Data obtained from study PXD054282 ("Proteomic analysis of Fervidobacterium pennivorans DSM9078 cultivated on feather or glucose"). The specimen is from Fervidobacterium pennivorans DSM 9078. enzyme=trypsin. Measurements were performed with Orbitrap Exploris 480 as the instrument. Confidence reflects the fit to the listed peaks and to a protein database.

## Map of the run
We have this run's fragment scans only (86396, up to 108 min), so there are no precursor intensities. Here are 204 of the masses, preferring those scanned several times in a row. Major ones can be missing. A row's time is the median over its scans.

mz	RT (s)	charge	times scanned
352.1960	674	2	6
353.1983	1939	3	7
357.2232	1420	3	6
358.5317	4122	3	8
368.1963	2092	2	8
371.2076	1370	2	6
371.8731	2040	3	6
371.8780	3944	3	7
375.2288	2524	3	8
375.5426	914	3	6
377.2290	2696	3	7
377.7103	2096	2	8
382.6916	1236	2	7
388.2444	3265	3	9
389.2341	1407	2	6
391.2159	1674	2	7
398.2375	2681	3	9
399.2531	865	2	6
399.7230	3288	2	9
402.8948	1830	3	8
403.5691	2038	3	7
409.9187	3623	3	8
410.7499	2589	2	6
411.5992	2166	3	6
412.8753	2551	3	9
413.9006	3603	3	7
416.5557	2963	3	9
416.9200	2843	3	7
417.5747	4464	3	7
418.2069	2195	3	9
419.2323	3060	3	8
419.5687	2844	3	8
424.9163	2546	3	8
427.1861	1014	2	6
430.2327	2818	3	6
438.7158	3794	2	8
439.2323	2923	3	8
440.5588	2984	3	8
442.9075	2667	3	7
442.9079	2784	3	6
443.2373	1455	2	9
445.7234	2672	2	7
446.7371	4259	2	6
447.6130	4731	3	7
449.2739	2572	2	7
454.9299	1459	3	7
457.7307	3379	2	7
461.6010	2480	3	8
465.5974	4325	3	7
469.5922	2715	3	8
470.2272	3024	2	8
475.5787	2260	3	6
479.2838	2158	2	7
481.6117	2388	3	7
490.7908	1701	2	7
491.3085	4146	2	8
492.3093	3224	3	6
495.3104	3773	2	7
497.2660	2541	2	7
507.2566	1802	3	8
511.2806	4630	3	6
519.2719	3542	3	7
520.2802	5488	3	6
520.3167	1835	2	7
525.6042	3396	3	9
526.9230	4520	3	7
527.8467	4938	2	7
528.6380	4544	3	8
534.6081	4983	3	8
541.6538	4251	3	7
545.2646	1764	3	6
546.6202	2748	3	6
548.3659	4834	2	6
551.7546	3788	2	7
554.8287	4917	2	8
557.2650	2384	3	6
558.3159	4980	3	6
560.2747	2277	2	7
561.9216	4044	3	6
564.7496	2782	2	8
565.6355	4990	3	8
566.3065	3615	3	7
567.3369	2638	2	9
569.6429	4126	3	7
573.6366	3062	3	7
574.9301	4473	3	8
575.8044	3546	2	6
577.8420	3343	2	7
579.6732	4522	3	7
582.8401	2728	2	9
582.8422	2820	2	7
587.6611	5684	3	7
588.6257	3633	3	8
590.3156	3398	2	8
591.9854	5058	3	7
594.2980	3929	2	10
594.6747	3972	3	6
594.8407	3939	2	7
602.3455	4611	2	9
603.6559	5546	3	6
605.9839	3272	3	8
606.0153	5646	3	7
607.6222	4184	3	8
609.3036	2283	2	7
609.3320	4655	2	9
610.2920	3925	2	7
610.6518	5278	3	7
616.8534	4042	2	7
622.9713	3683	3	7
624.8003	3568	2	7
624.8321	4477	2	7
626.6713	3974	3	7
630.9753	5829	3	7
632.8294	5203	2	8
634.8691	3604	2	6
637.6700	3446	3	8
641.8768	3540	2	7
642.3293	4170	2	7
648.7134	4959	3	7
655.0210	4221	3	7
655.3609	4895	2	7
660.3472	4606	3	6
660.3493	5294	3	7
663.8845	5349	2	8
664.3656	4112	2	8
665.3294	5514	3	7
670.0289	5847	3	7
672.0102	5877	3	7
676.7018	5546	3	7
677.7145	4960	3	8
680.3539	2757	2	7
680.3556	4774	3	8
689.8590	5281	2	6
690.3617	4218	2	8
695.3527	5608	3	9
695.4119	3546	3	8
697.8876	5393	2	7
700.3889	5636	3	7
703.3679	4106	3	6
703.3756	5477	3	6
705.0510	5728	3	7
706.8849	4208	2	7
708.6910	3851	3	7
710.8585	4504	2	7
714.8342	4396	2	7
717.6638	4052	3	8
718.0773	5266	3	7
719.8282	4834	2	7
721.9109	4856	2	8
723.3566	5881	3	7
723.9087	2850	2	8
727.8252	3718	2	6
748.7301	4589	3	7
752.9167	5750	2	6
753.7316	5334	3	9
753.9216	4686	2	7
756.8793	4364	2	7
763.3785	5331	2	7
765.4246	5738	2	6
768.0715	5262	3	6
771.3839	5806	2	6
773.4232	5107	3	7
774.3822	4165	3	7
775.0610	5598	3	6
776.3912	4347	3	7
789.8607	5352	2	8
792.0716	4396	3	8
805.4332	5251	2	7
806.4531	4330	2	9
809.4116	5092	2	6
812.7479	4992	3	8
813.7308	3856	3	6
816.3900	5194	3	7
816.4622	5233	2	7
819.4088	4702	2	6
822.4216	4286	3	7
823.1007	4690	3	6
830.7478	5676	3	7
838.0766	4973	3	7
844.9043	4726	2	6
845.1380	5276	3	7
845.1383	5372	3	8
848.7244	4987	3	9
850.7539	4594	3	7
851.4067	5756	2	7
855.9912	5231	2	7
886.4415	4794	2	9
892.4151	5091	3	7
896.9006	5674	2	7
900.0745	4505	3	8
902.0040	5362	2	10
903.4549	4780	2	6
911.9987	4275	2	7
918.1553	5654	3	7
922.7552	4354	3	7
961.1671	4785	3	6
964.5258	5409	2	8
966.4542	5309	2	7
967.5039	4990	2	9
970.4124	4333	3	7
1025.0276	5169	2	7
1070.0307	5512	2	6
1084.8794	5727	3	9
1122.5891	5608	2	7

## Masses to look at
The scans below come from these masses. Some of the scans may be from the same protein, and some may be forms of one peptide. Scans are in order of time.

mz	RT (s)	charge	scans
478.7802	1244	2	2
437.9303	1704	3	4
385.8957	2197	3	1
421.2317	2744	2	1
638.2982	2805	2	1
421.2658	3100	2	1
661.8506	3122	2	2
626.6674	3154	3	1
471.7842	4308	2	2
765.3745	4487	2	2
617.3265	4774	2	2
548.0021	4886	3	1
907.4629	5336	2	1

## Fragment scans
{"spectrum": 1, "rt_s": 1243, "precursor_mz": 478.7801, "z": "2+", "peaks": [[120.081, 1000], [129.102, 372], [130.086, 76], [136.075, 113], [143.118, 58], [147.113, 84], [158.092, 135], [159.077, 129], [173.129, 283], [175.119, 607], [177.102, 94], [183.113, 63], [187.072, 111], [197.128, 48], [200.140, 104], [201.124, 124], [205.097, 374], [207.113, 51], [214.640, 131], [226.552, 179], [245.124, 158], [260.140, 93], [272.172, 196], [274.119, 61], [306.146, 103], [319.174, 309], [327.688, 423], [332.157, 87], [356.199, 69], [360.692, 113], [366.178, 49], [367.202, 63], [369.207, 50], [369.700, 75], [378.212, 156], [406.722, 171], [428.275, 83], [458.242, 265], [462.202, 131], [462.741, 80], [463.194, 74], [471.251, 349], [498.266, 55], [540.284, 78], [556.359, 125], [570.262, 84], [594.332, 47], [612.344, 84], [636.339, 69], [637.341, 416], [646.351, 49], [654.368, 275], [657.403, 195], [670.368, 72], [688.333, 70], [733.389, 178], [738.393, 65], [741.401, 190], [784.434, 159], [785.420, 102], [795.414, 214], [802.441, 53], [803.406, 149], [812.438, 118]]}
Call: DALTGPVKR, 0.90
Source protein: DUF2520 domain-containing protein (Ferpe_1613, H9UDS9)
Fragment ions: y1-NH3 at 158.092, a2 at 159.077, y1 at 175.119, b2 at 187.072, y5 at 556.359, b7-H2O at 636.339, y6 at 657.403

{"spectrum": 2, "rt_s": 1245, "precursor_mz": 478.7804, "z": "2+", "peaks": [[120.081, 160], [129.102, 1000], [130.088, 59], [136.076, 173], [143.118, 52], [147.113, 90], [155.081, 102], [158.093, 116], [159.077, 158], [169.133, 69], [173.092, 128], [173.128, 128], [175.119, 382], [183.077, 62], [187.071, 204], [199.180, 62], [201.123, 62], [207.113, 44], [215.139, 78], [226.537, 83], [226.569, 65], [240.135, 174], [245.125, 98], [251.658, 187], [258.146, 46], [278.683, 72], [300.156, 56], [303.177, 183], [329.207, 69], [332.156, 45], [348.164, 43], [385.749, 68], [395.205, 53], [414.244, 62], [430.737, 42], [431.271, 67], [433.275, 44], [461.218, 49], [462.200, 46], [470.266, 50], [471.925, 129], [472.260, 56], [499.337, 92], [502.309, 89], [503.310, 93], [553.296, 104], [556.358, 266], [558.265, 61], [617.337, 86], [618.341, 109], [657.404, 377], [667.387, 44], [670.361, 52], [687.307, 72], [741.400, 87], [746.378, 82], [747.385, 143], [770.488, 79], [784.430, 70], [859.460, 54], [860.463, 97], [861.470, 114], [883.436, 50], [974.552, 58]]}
The same precursor as scan 1 and at about the same time. The peaks in common include scan 1's b2, y1, y5 and y6.
Call: DALTGPVKR, 0.99
Source protein: DUF2520 domain-containing protein (Ferpe_1613, H9UDS9)
Fragment ions: y1-NH3 at 158.093, a2 at 159.077, y1 at 175.119, b2 at 187.071, y5 2+ at 278.683, b3 at 300.156, y6 2+ at 329.207, y7 2+ at 385.749, precursor-NH3 2+ at 470.266, y4 at 499.337, y5 at 556.358, y6 at 657.404, y7 at 770.488
Likely co-fragmented peptide: EAEKIIEDAKQR/3 at m/z 477.26, with y2 at 303.177, y3 at 431.271, y4 at 502.309, y5 at 617.337, y6 at 746.378, y7 at 859.460

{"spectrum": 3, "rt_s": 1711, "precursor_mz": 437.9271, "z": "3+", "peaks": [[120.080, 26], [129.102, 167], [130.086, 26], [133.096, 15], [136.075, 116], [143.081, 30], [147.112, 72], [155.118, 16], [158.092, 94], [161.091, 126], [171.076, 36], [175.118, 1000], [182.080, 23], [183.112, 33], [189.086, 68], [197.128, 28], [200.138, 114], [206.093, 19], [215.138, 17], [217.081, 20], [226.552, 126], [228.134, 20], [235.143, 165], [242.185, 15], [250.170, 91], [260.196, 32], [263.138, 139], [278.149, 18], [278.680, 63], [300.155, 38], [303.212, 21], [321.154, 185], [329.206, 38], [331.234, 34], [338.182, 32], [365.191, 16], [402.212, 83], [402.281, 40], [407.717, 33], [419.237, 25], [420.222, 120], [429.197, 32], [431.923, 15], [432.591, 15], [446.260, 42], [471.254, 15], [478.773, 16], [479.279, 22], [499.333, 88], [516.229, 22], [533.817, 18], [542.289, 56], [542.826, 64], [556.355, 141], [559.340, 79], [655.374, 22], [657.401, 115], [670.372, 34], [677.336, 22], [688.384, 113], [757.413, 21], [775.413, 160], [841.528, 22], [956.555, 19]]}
Relative to scan 2, the neutral mass is about 355.21 Da heavier. The peaks in common include that scan's y1, y4, y5, y5 2+, y6 and y6 2+. Moved by the same mass: scan 2's b2 to 542.289 (b5 here), b3 to 655.374 (b6 here).
Call: NLKDALTGPVKR, 0.90
Source protein: DUF2520 domain-containing protein (Ferpe_1613, H9UDS9)
Fragment ions: y1-NH3 at 158.092, y1 at 175.118, internal PV at 197.128, a2 at 200.138, internal LT at 215.138, b2 at 228.134, internal LK at 242.185, y4 2+ at 250.170, b5-NH3 2+ at 263.138, y5 2+ at 278.680, internal DAL at 300.155, y2 at 303.212, y6 2+ at 329.206, y3 at 402.281, precursor-H2O 3+ at 431.923, b4 at 471.254, y9 2+ at 478.773, y4 at 499.333, y10-H2O 2+ at 533.817, b5 at 542.289, y10 2+ at 542.826, y5 at 556.355, b6 at 655.374, y6 at 657.401, y8 at 841.528, y9 at 956.555

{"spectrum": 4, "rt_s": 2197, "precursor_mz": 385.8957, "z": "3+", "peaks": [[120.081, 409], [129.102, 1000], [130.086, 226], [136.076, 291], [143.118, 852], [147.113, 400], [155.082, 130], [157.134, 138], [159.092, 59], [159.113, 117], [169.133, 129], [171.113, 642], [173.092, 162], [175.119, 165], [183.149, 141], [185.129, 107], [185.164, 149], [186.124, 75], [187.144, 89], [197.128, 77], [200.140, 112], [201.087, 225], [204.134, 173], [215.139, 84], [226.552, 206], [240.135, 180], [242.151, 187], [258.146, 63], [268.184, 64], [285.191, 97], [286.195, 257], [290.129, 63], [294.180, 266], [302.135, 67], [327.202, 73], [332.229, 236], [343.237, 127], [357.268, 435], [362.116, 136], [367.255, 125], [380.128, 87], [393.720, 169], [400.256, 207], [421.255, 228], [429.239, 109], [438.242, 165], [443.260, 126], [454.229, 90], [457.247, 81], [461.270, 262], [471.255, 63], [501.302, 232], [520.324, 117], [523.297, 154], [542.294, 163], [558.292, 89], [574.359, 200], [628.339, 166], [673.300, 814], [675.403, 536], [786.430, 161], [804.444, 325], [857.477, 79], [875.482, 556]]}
Against scan 3, the neutral mass is about 156.09 Da lighter. Recurring here: scan 3's b4 and b5. Moved by the same mass: scan 3's y2 to 147.113 (y1 here), y4 to 343.237 (y3 here), y5 to 400.256 (y4 here), y6 to 501.302 (y5 here).
Call: NLKDALTGPVK, 0.90
Source protein: DUF2520 domain-containing protein (Ferpe_1613, H9UDS9)
Fragment ions: y1-H2O at 129.102, y1-NH3 at 130.086, y1 at 147.113, a2 at 200.140, y5-H2O 2+ at 242.151, y3 at 343.237, y4 at 400.256, a4 at 443.260, b4-NH3 at 454.229, b4 at 471.255, y5 at 501.302, b5 at 542.294
Likely co-fragmented peptide: LGLAETIEKGK/3 at m/z 386.90, with b2 at 171.113, y2 at 204.134, y3 at 332.229, y4 at 461.270, y5 at 574.359, y6 at 675.403, y7 at 804.444, y8 at 875.482

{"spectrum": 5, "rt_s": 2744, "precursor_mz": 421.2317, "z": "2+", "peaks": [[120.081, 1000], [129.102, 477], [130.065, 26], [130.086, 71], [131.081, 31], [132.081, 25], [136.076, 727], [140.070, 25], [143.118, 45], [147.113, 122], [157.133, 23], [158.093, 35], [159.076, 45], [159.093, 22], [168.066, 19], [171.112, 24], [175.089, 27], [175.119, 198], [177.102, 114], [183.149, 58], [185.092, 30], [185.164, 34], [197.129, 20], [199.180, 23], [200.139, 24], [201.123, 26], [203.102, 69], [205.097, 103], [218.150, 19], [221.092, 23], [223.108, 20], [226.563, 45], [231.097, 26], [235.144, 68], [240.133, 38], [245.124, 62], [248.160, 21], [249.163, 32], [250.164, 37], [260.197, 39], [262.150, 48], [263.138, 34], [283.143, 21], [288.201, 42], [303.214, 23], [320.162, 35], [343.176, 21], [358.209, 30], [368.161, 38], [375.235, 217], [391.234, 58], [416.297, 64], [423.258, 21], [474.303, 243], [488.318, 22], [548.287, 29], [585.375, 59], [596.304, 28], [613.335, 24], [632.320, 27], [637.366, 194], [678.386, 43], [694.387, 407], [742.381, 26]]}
Call: FGYVISR, 0.99
Source protein: DUF2520 domain-containing protein (Ferpe_1613, H9UDS9)
Fragment ions: imm(F) at 120.081, imm(Y) at 136.076, y1-NH3 at 158.093, y1 at 175.119, a2 at 177.102, internal IS at 201.123, b2 at 205.097, internal GY at 221.092, internal YV-CO at 235.144, y2-NH3 at 245.124, y2 at 262.150, internal YV at 263.138, internal GYV at 320.162, y3-NH3 at 358.209, b3 at 368.161, y3 at 375.235, y4 at 474.303, y5 at 637.366, y6 at 694.387

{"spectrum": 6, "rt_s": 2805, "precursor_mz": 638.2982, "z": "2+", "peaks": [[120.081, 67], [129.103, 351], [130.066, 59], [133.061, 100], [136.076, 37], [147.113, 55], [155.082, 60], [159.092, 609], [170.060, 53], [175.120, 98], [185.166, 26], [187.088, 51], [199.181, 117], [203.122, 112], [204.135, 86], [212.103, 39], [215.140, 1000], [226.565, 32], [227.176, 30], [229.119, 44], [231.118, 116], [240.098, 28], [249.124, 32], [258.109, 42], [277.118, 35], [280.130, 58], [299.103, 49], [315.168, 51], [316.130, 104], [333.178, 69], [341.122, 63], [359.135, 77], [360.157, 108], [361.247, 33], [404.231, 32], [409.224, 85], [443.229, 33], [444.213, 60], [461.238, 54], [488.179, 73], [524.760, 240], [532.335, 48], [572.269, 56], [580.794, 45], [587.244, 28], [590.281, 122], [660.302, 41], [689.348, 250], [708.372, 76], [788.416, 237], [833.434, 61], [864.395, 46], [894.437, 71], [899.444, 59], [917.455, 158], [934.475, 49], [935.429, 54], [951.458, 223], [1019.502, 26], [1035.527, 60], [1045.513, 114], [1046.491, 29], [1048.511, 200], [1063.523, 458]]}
Call: GDWEVVEQEGK, 0.99
Source protein: DUF2520 domain-containing protein (Ferpe_1613, H9UDS9)
Fragment ions: y1-H2O at 129.103, y1 at 147.113, imm(W) at 159.092, y2 at 204.135, y3-H2O at 315.168, y3 at 333.178, b3-H2O at 341.122, b3 at 359.135, y4-H2O at 443.229, y4-NH3 at 444.213, y4 at 461.238, b4 at 488.179, y5-H2O at 572.269, b5 at 587.244, y5 at 590.281, y6 at 689.348, y7 at 788.416, y8-H2O at 899.444, y8 at 917.455

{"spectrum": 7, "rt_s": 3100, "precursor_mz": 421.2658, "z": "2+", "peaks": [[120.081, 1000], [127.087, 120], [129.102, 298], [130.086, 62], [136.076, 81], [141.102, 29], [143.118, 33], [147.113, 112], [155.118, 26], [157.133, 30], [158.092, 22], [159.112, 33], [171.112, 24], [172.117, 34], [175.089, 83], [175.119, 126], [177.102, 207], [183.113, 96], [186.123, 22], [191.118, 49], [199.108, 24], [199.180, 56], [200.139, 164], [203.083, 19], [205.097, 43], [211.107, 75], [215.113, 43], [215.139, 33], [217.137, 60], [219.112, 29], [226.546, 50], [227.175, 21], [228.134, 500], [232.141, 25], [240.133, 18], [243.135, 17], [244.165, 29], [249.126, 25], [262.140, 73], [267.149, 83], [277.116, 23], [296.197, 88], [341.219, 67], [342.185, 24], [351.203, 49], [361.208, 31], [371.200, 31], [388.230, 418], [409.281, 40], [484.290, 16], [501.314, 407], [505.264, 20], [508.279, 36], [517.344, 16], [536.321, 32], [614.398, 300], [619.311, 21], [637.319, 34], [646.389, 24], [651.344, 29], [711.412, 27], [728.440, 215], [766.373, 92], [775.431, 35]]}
Call: INIIGVGR, 0.99
Source protein: DUF2520 domain-containing protein (Ferpe_1613, H9UDS9)
Fragment ions: internal IG-CO at 143.118, y1-NH3 at 158.092, internal IG at 171.112, y1 at 175.119, internal II-CO at 199.180, a2 at 200.139, b2-NH3 at 211.107, y2-NH3 at 215.113, internal II at 227.175, b2 at 228.134, y2 at 232.141, b3 at 341.219, y4-NH3 at 371.200, y4 at 388.230, y5-NH3 at 484.290, y5 at 501.314, y6 at 614.398, y7-NH3 at 711.412, y7 at 728.440
Likely co-fragmented peptide: FFAMDDGKGFK/3 at m/z 421.53, with y1 at 147.113, y3 at 351.203, y5 at 536.321, y6 at 651.344, y7 at 766.373

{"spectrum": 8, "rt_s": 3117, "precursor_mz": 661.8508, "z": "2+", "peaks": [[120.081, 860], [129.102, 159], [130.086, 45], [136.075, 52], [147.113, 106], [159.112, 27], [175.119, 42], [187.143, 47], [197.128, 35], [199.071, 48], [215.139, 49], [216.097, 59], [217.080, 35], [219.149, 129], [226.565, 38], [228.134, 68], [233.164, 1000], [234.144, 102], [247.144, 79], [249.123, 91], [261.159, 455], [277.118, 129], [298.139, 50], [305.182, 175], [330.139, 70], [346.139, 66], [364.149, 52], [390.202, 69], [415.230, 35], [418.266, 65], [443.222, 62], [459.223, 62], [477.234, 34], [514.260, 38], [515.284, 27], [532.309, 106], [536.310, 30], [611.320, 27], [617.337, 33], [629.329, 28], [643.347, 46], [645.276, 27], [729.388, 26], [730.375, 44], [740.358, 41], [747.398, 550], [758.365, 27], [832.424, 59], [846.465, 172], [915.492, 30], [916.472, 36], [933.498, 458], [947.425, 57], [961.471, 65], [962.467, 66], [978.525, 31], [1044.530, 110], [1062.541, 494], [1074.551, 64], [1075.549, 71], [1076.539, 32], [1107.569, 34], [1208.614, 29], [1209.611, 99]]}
Call: LFESVSQNIASK, 0.99
Source protein: DUF2520 domain-containing protein (Ferpe_1613, H9UDS9)
Fragment ions: imm(F) at 120.081, y1-H2O at 129.102, y1-NH3 at 130.086, y1 at 147.113, internal ES-H2O at 199.071, internal SQ at 216.097, internal ES at 217.080, internal NI at 228.134, a2 at 233.164, y2 at 234.144, internal FE-CO at 249.123, b2 at 261.159, internal FE at 277.118, y3 at 305.182, internal SQN at 330.139, internal FES-H2O at 346.139, internal FES at 364.149, b3 at 390.202, y4 at 418.266, internal SQNI at 443.222, b4-H2O at 459.223, b4 at 477.234, y5-NH3 at 515.284, y5 at 532.309, y7-H2O at 729.388, y7-NH3 at 730.375, y7 at 747.398, y8 at 846.465, y9-H2O at 915.492, y9-NH3 at 916.472, y9 at 933.498, y10-H2O at 1044.530, y10 at 1062.541, y11 at 1209.611

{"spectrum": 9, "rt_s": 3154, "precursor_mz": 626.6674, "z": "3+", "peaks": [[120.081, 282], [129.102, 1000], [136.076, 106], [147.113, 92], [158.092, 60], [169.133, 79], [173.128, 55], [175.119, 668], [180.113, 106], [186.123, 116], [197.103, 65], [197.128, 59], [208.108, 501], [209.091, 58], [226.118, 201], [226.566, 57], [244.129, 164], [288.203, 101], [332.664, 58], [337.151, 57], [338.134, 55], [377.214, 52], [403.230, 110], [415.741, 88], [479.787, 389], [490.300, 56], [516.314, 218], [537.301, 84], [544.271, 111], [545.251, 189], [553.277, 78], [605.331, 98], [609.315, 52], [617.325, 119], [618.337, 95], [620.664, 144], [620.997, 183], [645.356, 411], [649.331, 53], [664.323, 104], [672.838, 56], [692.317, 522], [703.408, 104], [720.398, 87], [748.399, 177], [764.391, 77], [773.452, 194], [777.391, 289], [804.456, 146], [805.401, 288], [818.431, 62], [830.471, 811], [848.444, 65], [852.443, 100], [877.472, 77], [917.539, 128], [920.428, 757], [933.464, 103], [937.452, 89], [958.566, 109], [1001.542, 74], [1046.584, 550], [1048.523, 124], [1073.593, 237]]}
Call: not identified

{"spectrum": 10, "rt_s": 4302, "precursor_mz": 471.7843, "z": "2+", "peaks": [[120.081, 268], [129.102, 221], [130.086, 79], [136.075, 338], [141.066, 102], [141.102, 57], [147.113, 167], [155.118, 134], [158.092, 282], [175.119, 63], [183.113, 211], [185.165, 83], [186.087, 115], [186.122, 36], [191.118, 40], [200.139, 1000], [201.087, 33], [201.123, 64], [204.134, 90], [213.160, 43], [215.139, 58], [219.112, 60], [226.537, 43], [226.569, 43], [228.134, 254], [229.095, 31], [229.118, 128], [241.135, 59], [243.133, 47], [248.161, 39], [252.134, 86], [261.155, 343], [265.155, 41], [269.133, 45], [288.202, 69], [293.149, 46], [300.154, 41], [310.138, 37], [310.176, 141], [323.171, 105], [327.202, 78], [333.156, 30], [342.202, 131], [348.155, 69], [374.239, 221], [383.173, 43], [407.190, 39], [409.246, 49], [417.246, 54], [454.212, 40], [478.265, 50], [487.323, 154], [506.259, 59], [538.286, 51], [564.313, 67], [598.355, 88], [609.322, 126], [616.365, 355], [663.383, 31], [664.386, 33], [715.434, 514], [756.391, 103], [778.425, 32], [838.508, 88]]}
Call: NLVELLGGK, 0.99
Source protein: DUF2520 domain-containing protein (Ferpe_1613, H9UDS9)
Fragment ions: y1-H2O at 129.102, y1-NH3 at 130.086, y1 at 147.113, internal LV-CO at 185.165, y2-H2O at 186.122, a2 at 200.139, internal VE-CO at 201.123, y2 at 204.134, internal LV at 213.160, internal EL-CO at 215.139, b2 at 228.134, internal VE at 229.118, internal EL at 243.133, y3 at 261.155, b3-NH3 at 310.176, b3 at 327.202, internal LVE at 342.202, y4 at 374.239, y5 at 487.323, y6-H2O at 598.355, y6 at 616.365, y7 at 715.434

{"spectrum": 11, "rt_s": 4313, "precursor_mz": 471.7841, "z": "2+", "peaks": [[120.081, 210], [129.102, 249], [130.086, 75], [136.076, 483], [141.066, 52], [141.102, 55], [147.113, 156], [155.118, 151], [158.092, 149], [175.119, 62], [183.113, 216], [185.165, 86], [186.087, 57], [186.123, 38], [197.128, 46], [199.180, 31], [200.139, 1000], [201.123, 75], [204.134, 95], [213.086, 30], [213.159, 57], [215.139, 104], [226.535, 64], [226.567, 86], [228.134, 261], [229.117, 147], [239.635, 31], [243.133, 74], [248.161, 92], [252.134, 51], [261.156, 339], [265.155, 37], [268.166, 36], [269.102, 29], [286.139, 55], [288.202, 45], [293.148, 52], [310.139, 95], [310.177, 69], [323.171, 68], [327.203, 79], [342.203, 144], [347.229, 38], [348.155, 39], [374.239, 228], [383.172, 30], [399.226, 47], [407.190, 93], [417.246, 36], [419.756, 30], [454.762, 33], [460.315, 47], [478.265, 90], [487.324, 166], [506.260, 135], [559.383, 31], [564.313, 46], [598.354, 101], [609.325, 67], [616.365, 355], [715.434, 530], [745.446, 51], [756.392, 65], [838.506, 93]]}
Same precursor as scan 10 and at about the same time. Recurring here: that scan's b3, y1, y2, y3, y4, y5, y6 and y7.
Call: NLVELLGGK, 0.99
Source protein: DUF2520 domain-containing protein (Ferpe_1613, H9UDS9)
Fragment ions: y1-H2O at 129.102, y1-NH3 at 130.086, y1 at 147.113, internal LV-CO at 185.165, y2-H2O at 186.123, a2 at 200.139, internal VE-CO at 201.123, y2 at 204.134, internal LV at 213.159, internal EL-CO at 215.139, b2 at 228.134, internal VE at 229.117, internal EL at 243.133, y3 at 261.156, b3-NH3 at 310.177, b3 at 327.203, internal LVE at 342.203, y4 at 374.239, y5 at 487.324, y6-H2O at 598.354, y6 at 616.365, y7 at 715.434

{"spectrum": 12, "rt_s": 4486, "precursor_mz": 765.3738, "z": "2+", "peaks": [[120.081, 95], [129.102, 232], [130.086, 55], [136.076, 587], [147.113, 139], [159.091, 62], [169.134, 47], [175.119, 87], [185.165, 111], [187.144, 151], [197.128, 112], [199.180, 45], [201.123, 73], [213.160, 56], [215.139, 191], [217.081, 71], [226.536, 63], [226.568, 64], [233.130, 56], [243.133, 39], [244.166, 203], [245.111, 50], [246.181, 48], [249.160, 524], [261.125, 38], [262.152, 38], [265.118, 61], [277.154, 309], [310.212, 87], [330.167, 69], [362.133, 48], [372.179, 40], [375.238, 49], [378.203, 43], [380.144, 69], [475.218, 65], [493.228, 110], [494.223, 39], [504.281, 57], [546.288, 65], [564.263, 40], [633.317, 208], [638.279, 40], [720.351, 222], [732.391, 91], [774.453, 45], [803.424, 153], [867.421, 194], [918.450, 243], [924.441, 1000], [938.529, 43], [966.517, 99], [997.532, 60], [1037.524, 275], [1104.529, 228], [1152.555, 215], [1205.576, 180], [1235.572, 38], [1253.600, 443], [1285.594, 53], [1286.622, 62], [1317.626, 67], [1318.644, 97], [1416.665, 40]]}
Call: LYTDIGFSEELSR, 0.99
Source protein: DUF2520 domain-containing protein (Ferpe_1613, H9UDS9)
Fragment ions: imm(F) at 120.081, imm(Y) at 136.076, y1 at 175.119, internal LS at 201.123, internal EL-CO at 215.139, internal TD at 217.081, internal EL at 243.133, a2 at 249.160, y2 at 262.152, internal YT at 265.118, b2 at 277.154, internal TDI at 330.167, internal YTD-H2O at 362.133, internal EEL at 372.179, y3 at 375.238, b3 at 378.203, internal YTD at 380.144, b4-H2O at 475.218, b4 at 493.228, y4 at 504.281, y5 at 633.317, y6 at 720.351, y7 at 867.421, y8 at 924.441, y9 at 1037.524, y10 at 1152.555, y11 at 1253.600, y12 at 1416.665

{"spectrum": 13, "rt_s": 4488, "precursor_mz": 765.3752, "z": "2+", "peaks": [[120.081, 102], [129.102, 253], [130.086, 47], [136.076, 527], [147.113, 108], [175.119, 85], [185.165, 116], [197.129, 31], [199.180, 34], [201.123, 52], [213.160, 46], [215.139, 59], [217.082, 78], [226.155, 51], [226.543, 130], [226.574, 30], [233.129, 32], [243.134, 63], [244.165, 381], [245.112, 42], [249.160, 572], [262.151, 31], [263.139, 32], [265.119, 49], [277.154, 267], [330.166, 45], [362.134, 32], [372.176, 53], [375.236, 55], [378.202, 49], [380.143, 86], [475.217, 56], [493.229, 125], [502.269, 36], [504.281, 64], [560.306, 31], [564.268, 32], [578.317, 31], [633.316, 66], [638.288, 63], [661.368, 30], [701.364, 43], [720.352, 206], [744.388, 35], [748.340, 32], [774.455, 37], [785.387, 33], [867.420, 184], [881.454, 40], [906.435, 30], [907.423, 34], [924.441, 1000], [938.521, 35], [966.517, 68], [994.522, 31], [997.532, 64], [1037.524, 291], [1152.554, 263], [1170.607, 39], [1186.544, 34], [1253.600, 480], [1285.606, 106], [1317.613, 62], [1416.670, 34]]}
Same precursor as scan 12 and at about the same time. The peaks in common include scan 12's y5, y6, y7, y8, y9, y10, y11 and y12.
Call: LYTDIGFSEELSR, 0.99
Source protein: DUF2520 domain-containing protein (Ferpe_1613, H9UDS9)
Fragment ions: imm(F) at 120.081, imm(Y) at 136.076, y1 at 175.119, internal LS at 201.123, internal EL-CO at 215.139, internal TD at 217.082, internal EL at 243.134, a2 at 249.160, y2 at 262.151, internal YT at 265.119, b2 at 277.154, internal TDI at 330.166, internal YTD-H2O at 362.134, internal EEL at 372.176, y3 at 375.236, b3 at 378.202, internal YTD at 380.143, b4-H2O at 475.217, b4 at 493.229, y4 at 504.281, y5 at 633.316, y6 at 720.352, y7 at 867.420, y8-H2O at 906.435, y8-NH3 at 907.423, y8 at 924.441, y9 at 1037.524, y10 at 1152.554, y11 at 1253.600, y12 at 1416.670

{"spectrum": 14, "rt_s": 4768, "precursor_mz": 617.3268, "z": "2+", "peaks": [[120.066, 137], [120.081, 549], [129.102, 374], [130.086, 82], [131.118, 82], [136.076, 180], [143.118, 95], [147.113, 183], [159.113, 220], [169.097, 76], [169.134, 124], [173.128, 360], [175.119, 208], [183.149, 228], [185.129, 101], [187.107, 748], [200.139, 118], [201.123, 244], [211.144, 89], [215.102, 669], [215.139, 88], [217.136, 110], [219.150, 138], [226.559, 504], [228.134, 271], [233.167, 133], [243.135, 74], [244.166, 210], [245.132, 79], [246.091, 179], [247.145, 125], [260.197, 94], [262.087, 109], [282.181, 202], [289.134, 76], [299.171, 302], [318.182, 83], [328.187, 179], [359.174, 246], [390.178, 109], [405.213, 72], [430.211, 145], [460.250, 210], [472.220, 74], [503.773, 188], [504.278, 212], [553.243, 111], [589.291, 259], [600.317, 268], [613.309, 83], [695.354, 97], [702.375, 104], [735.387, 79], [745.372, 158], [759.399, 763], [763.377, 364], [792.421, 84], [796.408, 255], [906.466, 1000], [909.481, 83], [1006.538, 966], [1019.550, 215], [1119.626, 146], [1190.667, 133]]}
Call: DVIFGIEGVER, 0.99
Source protein: DUF2520 domain-containing protein (Ferpe_1613, H9UDS9)
Fragment ions: imm(F) at 120.081, y1 at 175.119, a2 at 187.107, b2 at 215.102, internal IFG at 318.182, b3 at 328.187, y4 at 460.250, y5 at 589.291, y6 at 702.375, y7 at 759.399, y8 at 906.466, y9 at 1019.550
Likely co-fragmented peptide: VSLMNLAIPITC(+57.02)KYPK/3 at m/z 616.67, with y1 at 147.113, y2 at 244.166, y5 at 695.354, y7 at 909.481, y8 at 1006.538, y9 at 1119.626

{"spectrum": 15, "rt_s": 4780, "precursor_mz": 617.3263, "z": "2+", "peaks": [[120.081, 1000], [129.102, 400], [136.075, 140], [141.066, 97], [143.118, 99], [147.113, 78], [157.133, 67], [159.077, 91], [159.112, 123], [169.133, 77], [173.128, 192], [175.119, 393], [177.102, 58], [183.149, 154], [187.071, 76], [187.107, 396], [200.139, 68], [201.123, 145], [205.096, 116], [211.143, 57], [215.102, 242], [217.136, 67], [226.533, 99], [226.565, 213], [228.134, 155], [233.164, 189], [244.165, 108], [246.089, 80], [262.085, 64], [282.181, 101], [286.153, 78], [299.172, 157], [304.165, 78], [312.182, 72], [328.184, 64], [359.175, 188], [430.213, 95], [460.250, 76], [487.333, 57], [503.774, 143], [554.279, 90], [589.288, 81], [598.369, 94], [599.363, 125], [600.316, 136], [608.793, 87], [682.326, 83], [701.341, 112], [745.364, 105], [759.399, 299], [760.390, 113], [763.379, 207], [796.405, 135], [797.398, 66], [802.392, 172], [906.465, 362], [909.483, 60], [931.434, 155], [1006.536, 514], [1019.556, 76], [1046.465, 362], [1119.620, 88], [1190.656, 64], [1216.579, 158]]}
The same precursor as scan 14 and at about the same time. Shared peaks include that scan's b2, b3, y1, y4, y5, y7, y8 and y9.
Call: DVIFGIEGVER, 0.99
Source protein: DUF2520 domain-containing protein (Ferpe_1613, H9UDS9)
Fragment ions: imm(F) at 120.081, y1 at 175.119, a2 at 187.107, b2 at 215.102, y2-H2O at 286.153, y2 at 304.165, b3 at 328.184, y4 at 460.250, y5 at 589.288, y7 at 759.399, y8 at 906.465, y9 at 1019.556
Likely co-fragmented peptide: VSLMNLAIPITC(+57.02)KYPK/3 at m/z 616.67, with y1 at 147.113, y2 at 244.165, y6 at 796.405, y7 at 909.483, y8 at 1006.536, y9 at 1119.620, y10 at 1190.656

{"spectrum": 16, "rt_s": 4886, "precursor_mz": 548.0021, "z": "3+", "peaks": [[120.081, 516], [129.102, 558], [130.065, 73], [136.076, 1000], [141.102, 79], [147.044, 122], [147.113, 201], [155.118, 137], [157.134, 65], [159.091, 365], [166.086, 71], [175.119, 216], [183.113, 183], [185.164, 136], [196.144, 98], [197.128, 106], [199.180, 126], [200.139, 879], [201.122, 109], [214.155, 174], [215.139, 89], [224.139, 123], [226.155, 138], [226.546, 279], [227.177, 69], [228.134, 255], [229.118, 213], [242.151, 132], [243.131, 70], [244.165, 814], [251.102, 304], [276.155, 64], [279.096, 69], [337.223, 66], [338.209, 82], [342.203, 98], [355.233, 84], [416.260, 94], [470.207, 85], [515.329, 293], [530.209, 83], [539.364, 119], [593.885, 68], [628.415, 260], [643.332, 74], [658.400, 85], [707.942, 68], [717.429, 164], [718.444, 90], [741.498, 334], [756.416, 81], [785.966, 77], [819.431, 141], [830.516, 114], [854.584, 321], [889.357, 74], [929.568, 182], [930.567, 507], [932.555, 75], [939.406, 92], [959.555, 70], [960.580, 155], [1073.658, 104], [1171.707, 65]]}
Against scan 10, this peptide measures about 699.43 Da heavier. Recurring here: scan 10's b2 and y1. Shifted by that mass: scan 10's y3 to 960.580 (y9 here), y4 to 1073.658 (y10 here).
Call: NLVELLGGKYVVIPK, 0.99
Source protein: DUF2520 domain-containing protein (Ferpe_1613, H9UDS9)
Fragment ions: y1-H2O at 129.102, imm(Y) at 136.076, y1 at 147.113, a2 at 200.139, y2-H2O at 226.155, b2 at 228.134, y2 at 244.165, internal LVE at 342.203, y11 2+ at 593.885, y12 2+ at 658.400, y13 2+ at 707.942, y6 at 718.444, y9 at 960.580, y10 at 1073.658

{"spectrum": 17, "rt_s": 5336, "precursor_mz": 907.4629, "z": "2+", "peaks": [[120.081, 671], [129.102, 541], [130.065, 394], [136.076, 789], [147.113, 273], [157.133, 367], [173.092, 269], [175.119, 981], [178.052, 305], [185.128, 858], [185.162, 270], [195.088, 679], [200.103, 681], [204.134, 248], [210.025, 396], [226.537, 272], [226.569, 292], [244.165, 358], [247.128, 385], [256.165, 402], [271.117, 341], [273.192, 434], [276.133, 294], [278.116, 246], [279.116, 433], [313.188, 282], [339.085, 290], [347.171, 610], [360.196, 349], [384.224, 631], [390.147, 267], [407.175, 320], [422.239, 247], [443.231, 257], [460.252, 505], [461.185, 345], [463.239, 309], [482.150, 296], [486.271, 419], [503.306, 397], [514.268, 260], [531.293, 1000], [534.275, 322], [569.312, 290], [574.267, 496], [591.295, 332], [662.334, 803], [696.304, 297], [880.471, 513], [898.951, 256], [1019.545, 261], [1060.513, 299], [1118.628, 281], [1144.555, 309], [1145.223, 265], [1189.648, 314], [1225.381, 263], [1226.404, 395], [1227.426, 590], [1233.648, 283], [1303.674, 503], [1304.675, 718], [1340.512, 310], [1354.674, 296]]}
Against scan 14, the neutral mass is about 580.27 Da heavier. Recurring here: that scan's y1, y4 and y9.
Call: YNFRDVIFGIEGVER, 0.90
Source protein: DUF2520 domain-containing protein (Ferpe_1613, H9UDS9)
Fragment ions: imm(F) at 120.081, imm(Y) at 136.076, y1 at 175.119, b2 at 278.116, b3-H2O at 407.175, y4-NH3 at 443.231, y4 at 460.252, b5 at 696.304, precursor-NH3 2+ at 898.951, y9 at 1019.545, y10 at 1118.628, y11 at 1233.648, b11 at 1354.674

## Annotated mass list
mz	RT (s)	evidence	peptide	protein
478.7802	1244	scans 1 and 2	DALTGPVKR	DUF2520 domain-containing protein (H9UDS9)
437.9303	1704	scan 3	NLKDALTGPVKR	DUF2520 domain-containing protein (H9UDS9)
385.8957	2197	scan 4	NLKDALTGPVK	DUF2520 domain-containing protein (H9UDS9)
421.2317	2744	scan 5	FGYVISR	DUF2520 domain-containing protein (H9UDS9)
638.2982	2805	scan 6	GDWEVVEQEGK	DUF2520 domain-containing protein (H9UDS9)
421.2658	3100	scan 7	INIIGVGR	DUF2520 domain-containing protein (H9UDS9)
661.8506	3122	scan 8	LFESVSQNIASK	DUF2520 domain-containing protein (H9UDS9)
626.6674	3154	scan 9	unknown	-
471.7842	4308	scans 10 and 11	NLVELLGGK	DUF2520 domain-containing protein (H9UDS9)
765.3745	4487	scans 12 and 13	LYTDIGFSEELSR	DUF2520 domain-containing protein (H9UDS9)
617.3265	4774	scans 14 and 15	DVIFGIEGVER	DUF2520 domain-containing protein (H9UDS9)
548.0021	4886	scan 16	NLVELLGGKYVVIPK	DUF2520 domain-containing protein (H9UDS9)
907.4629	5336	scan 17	YNFRDVIFGIEGVER	DUF2520 domain-containing protein (H9UDS9)

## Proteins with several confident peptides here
- Scans 1, 2, 3, 4, 5, 6, 7, 8, 10, 11, 12, 13, 14, 15, 16 and 17: 12 peptides of DUF2520 domain-containing protein (Ferpe_1613, H9UDS9). These scans cover residues 15-22, 37-43, 130-144, 151-165, 192-204 and 210-244 of its 270 residues.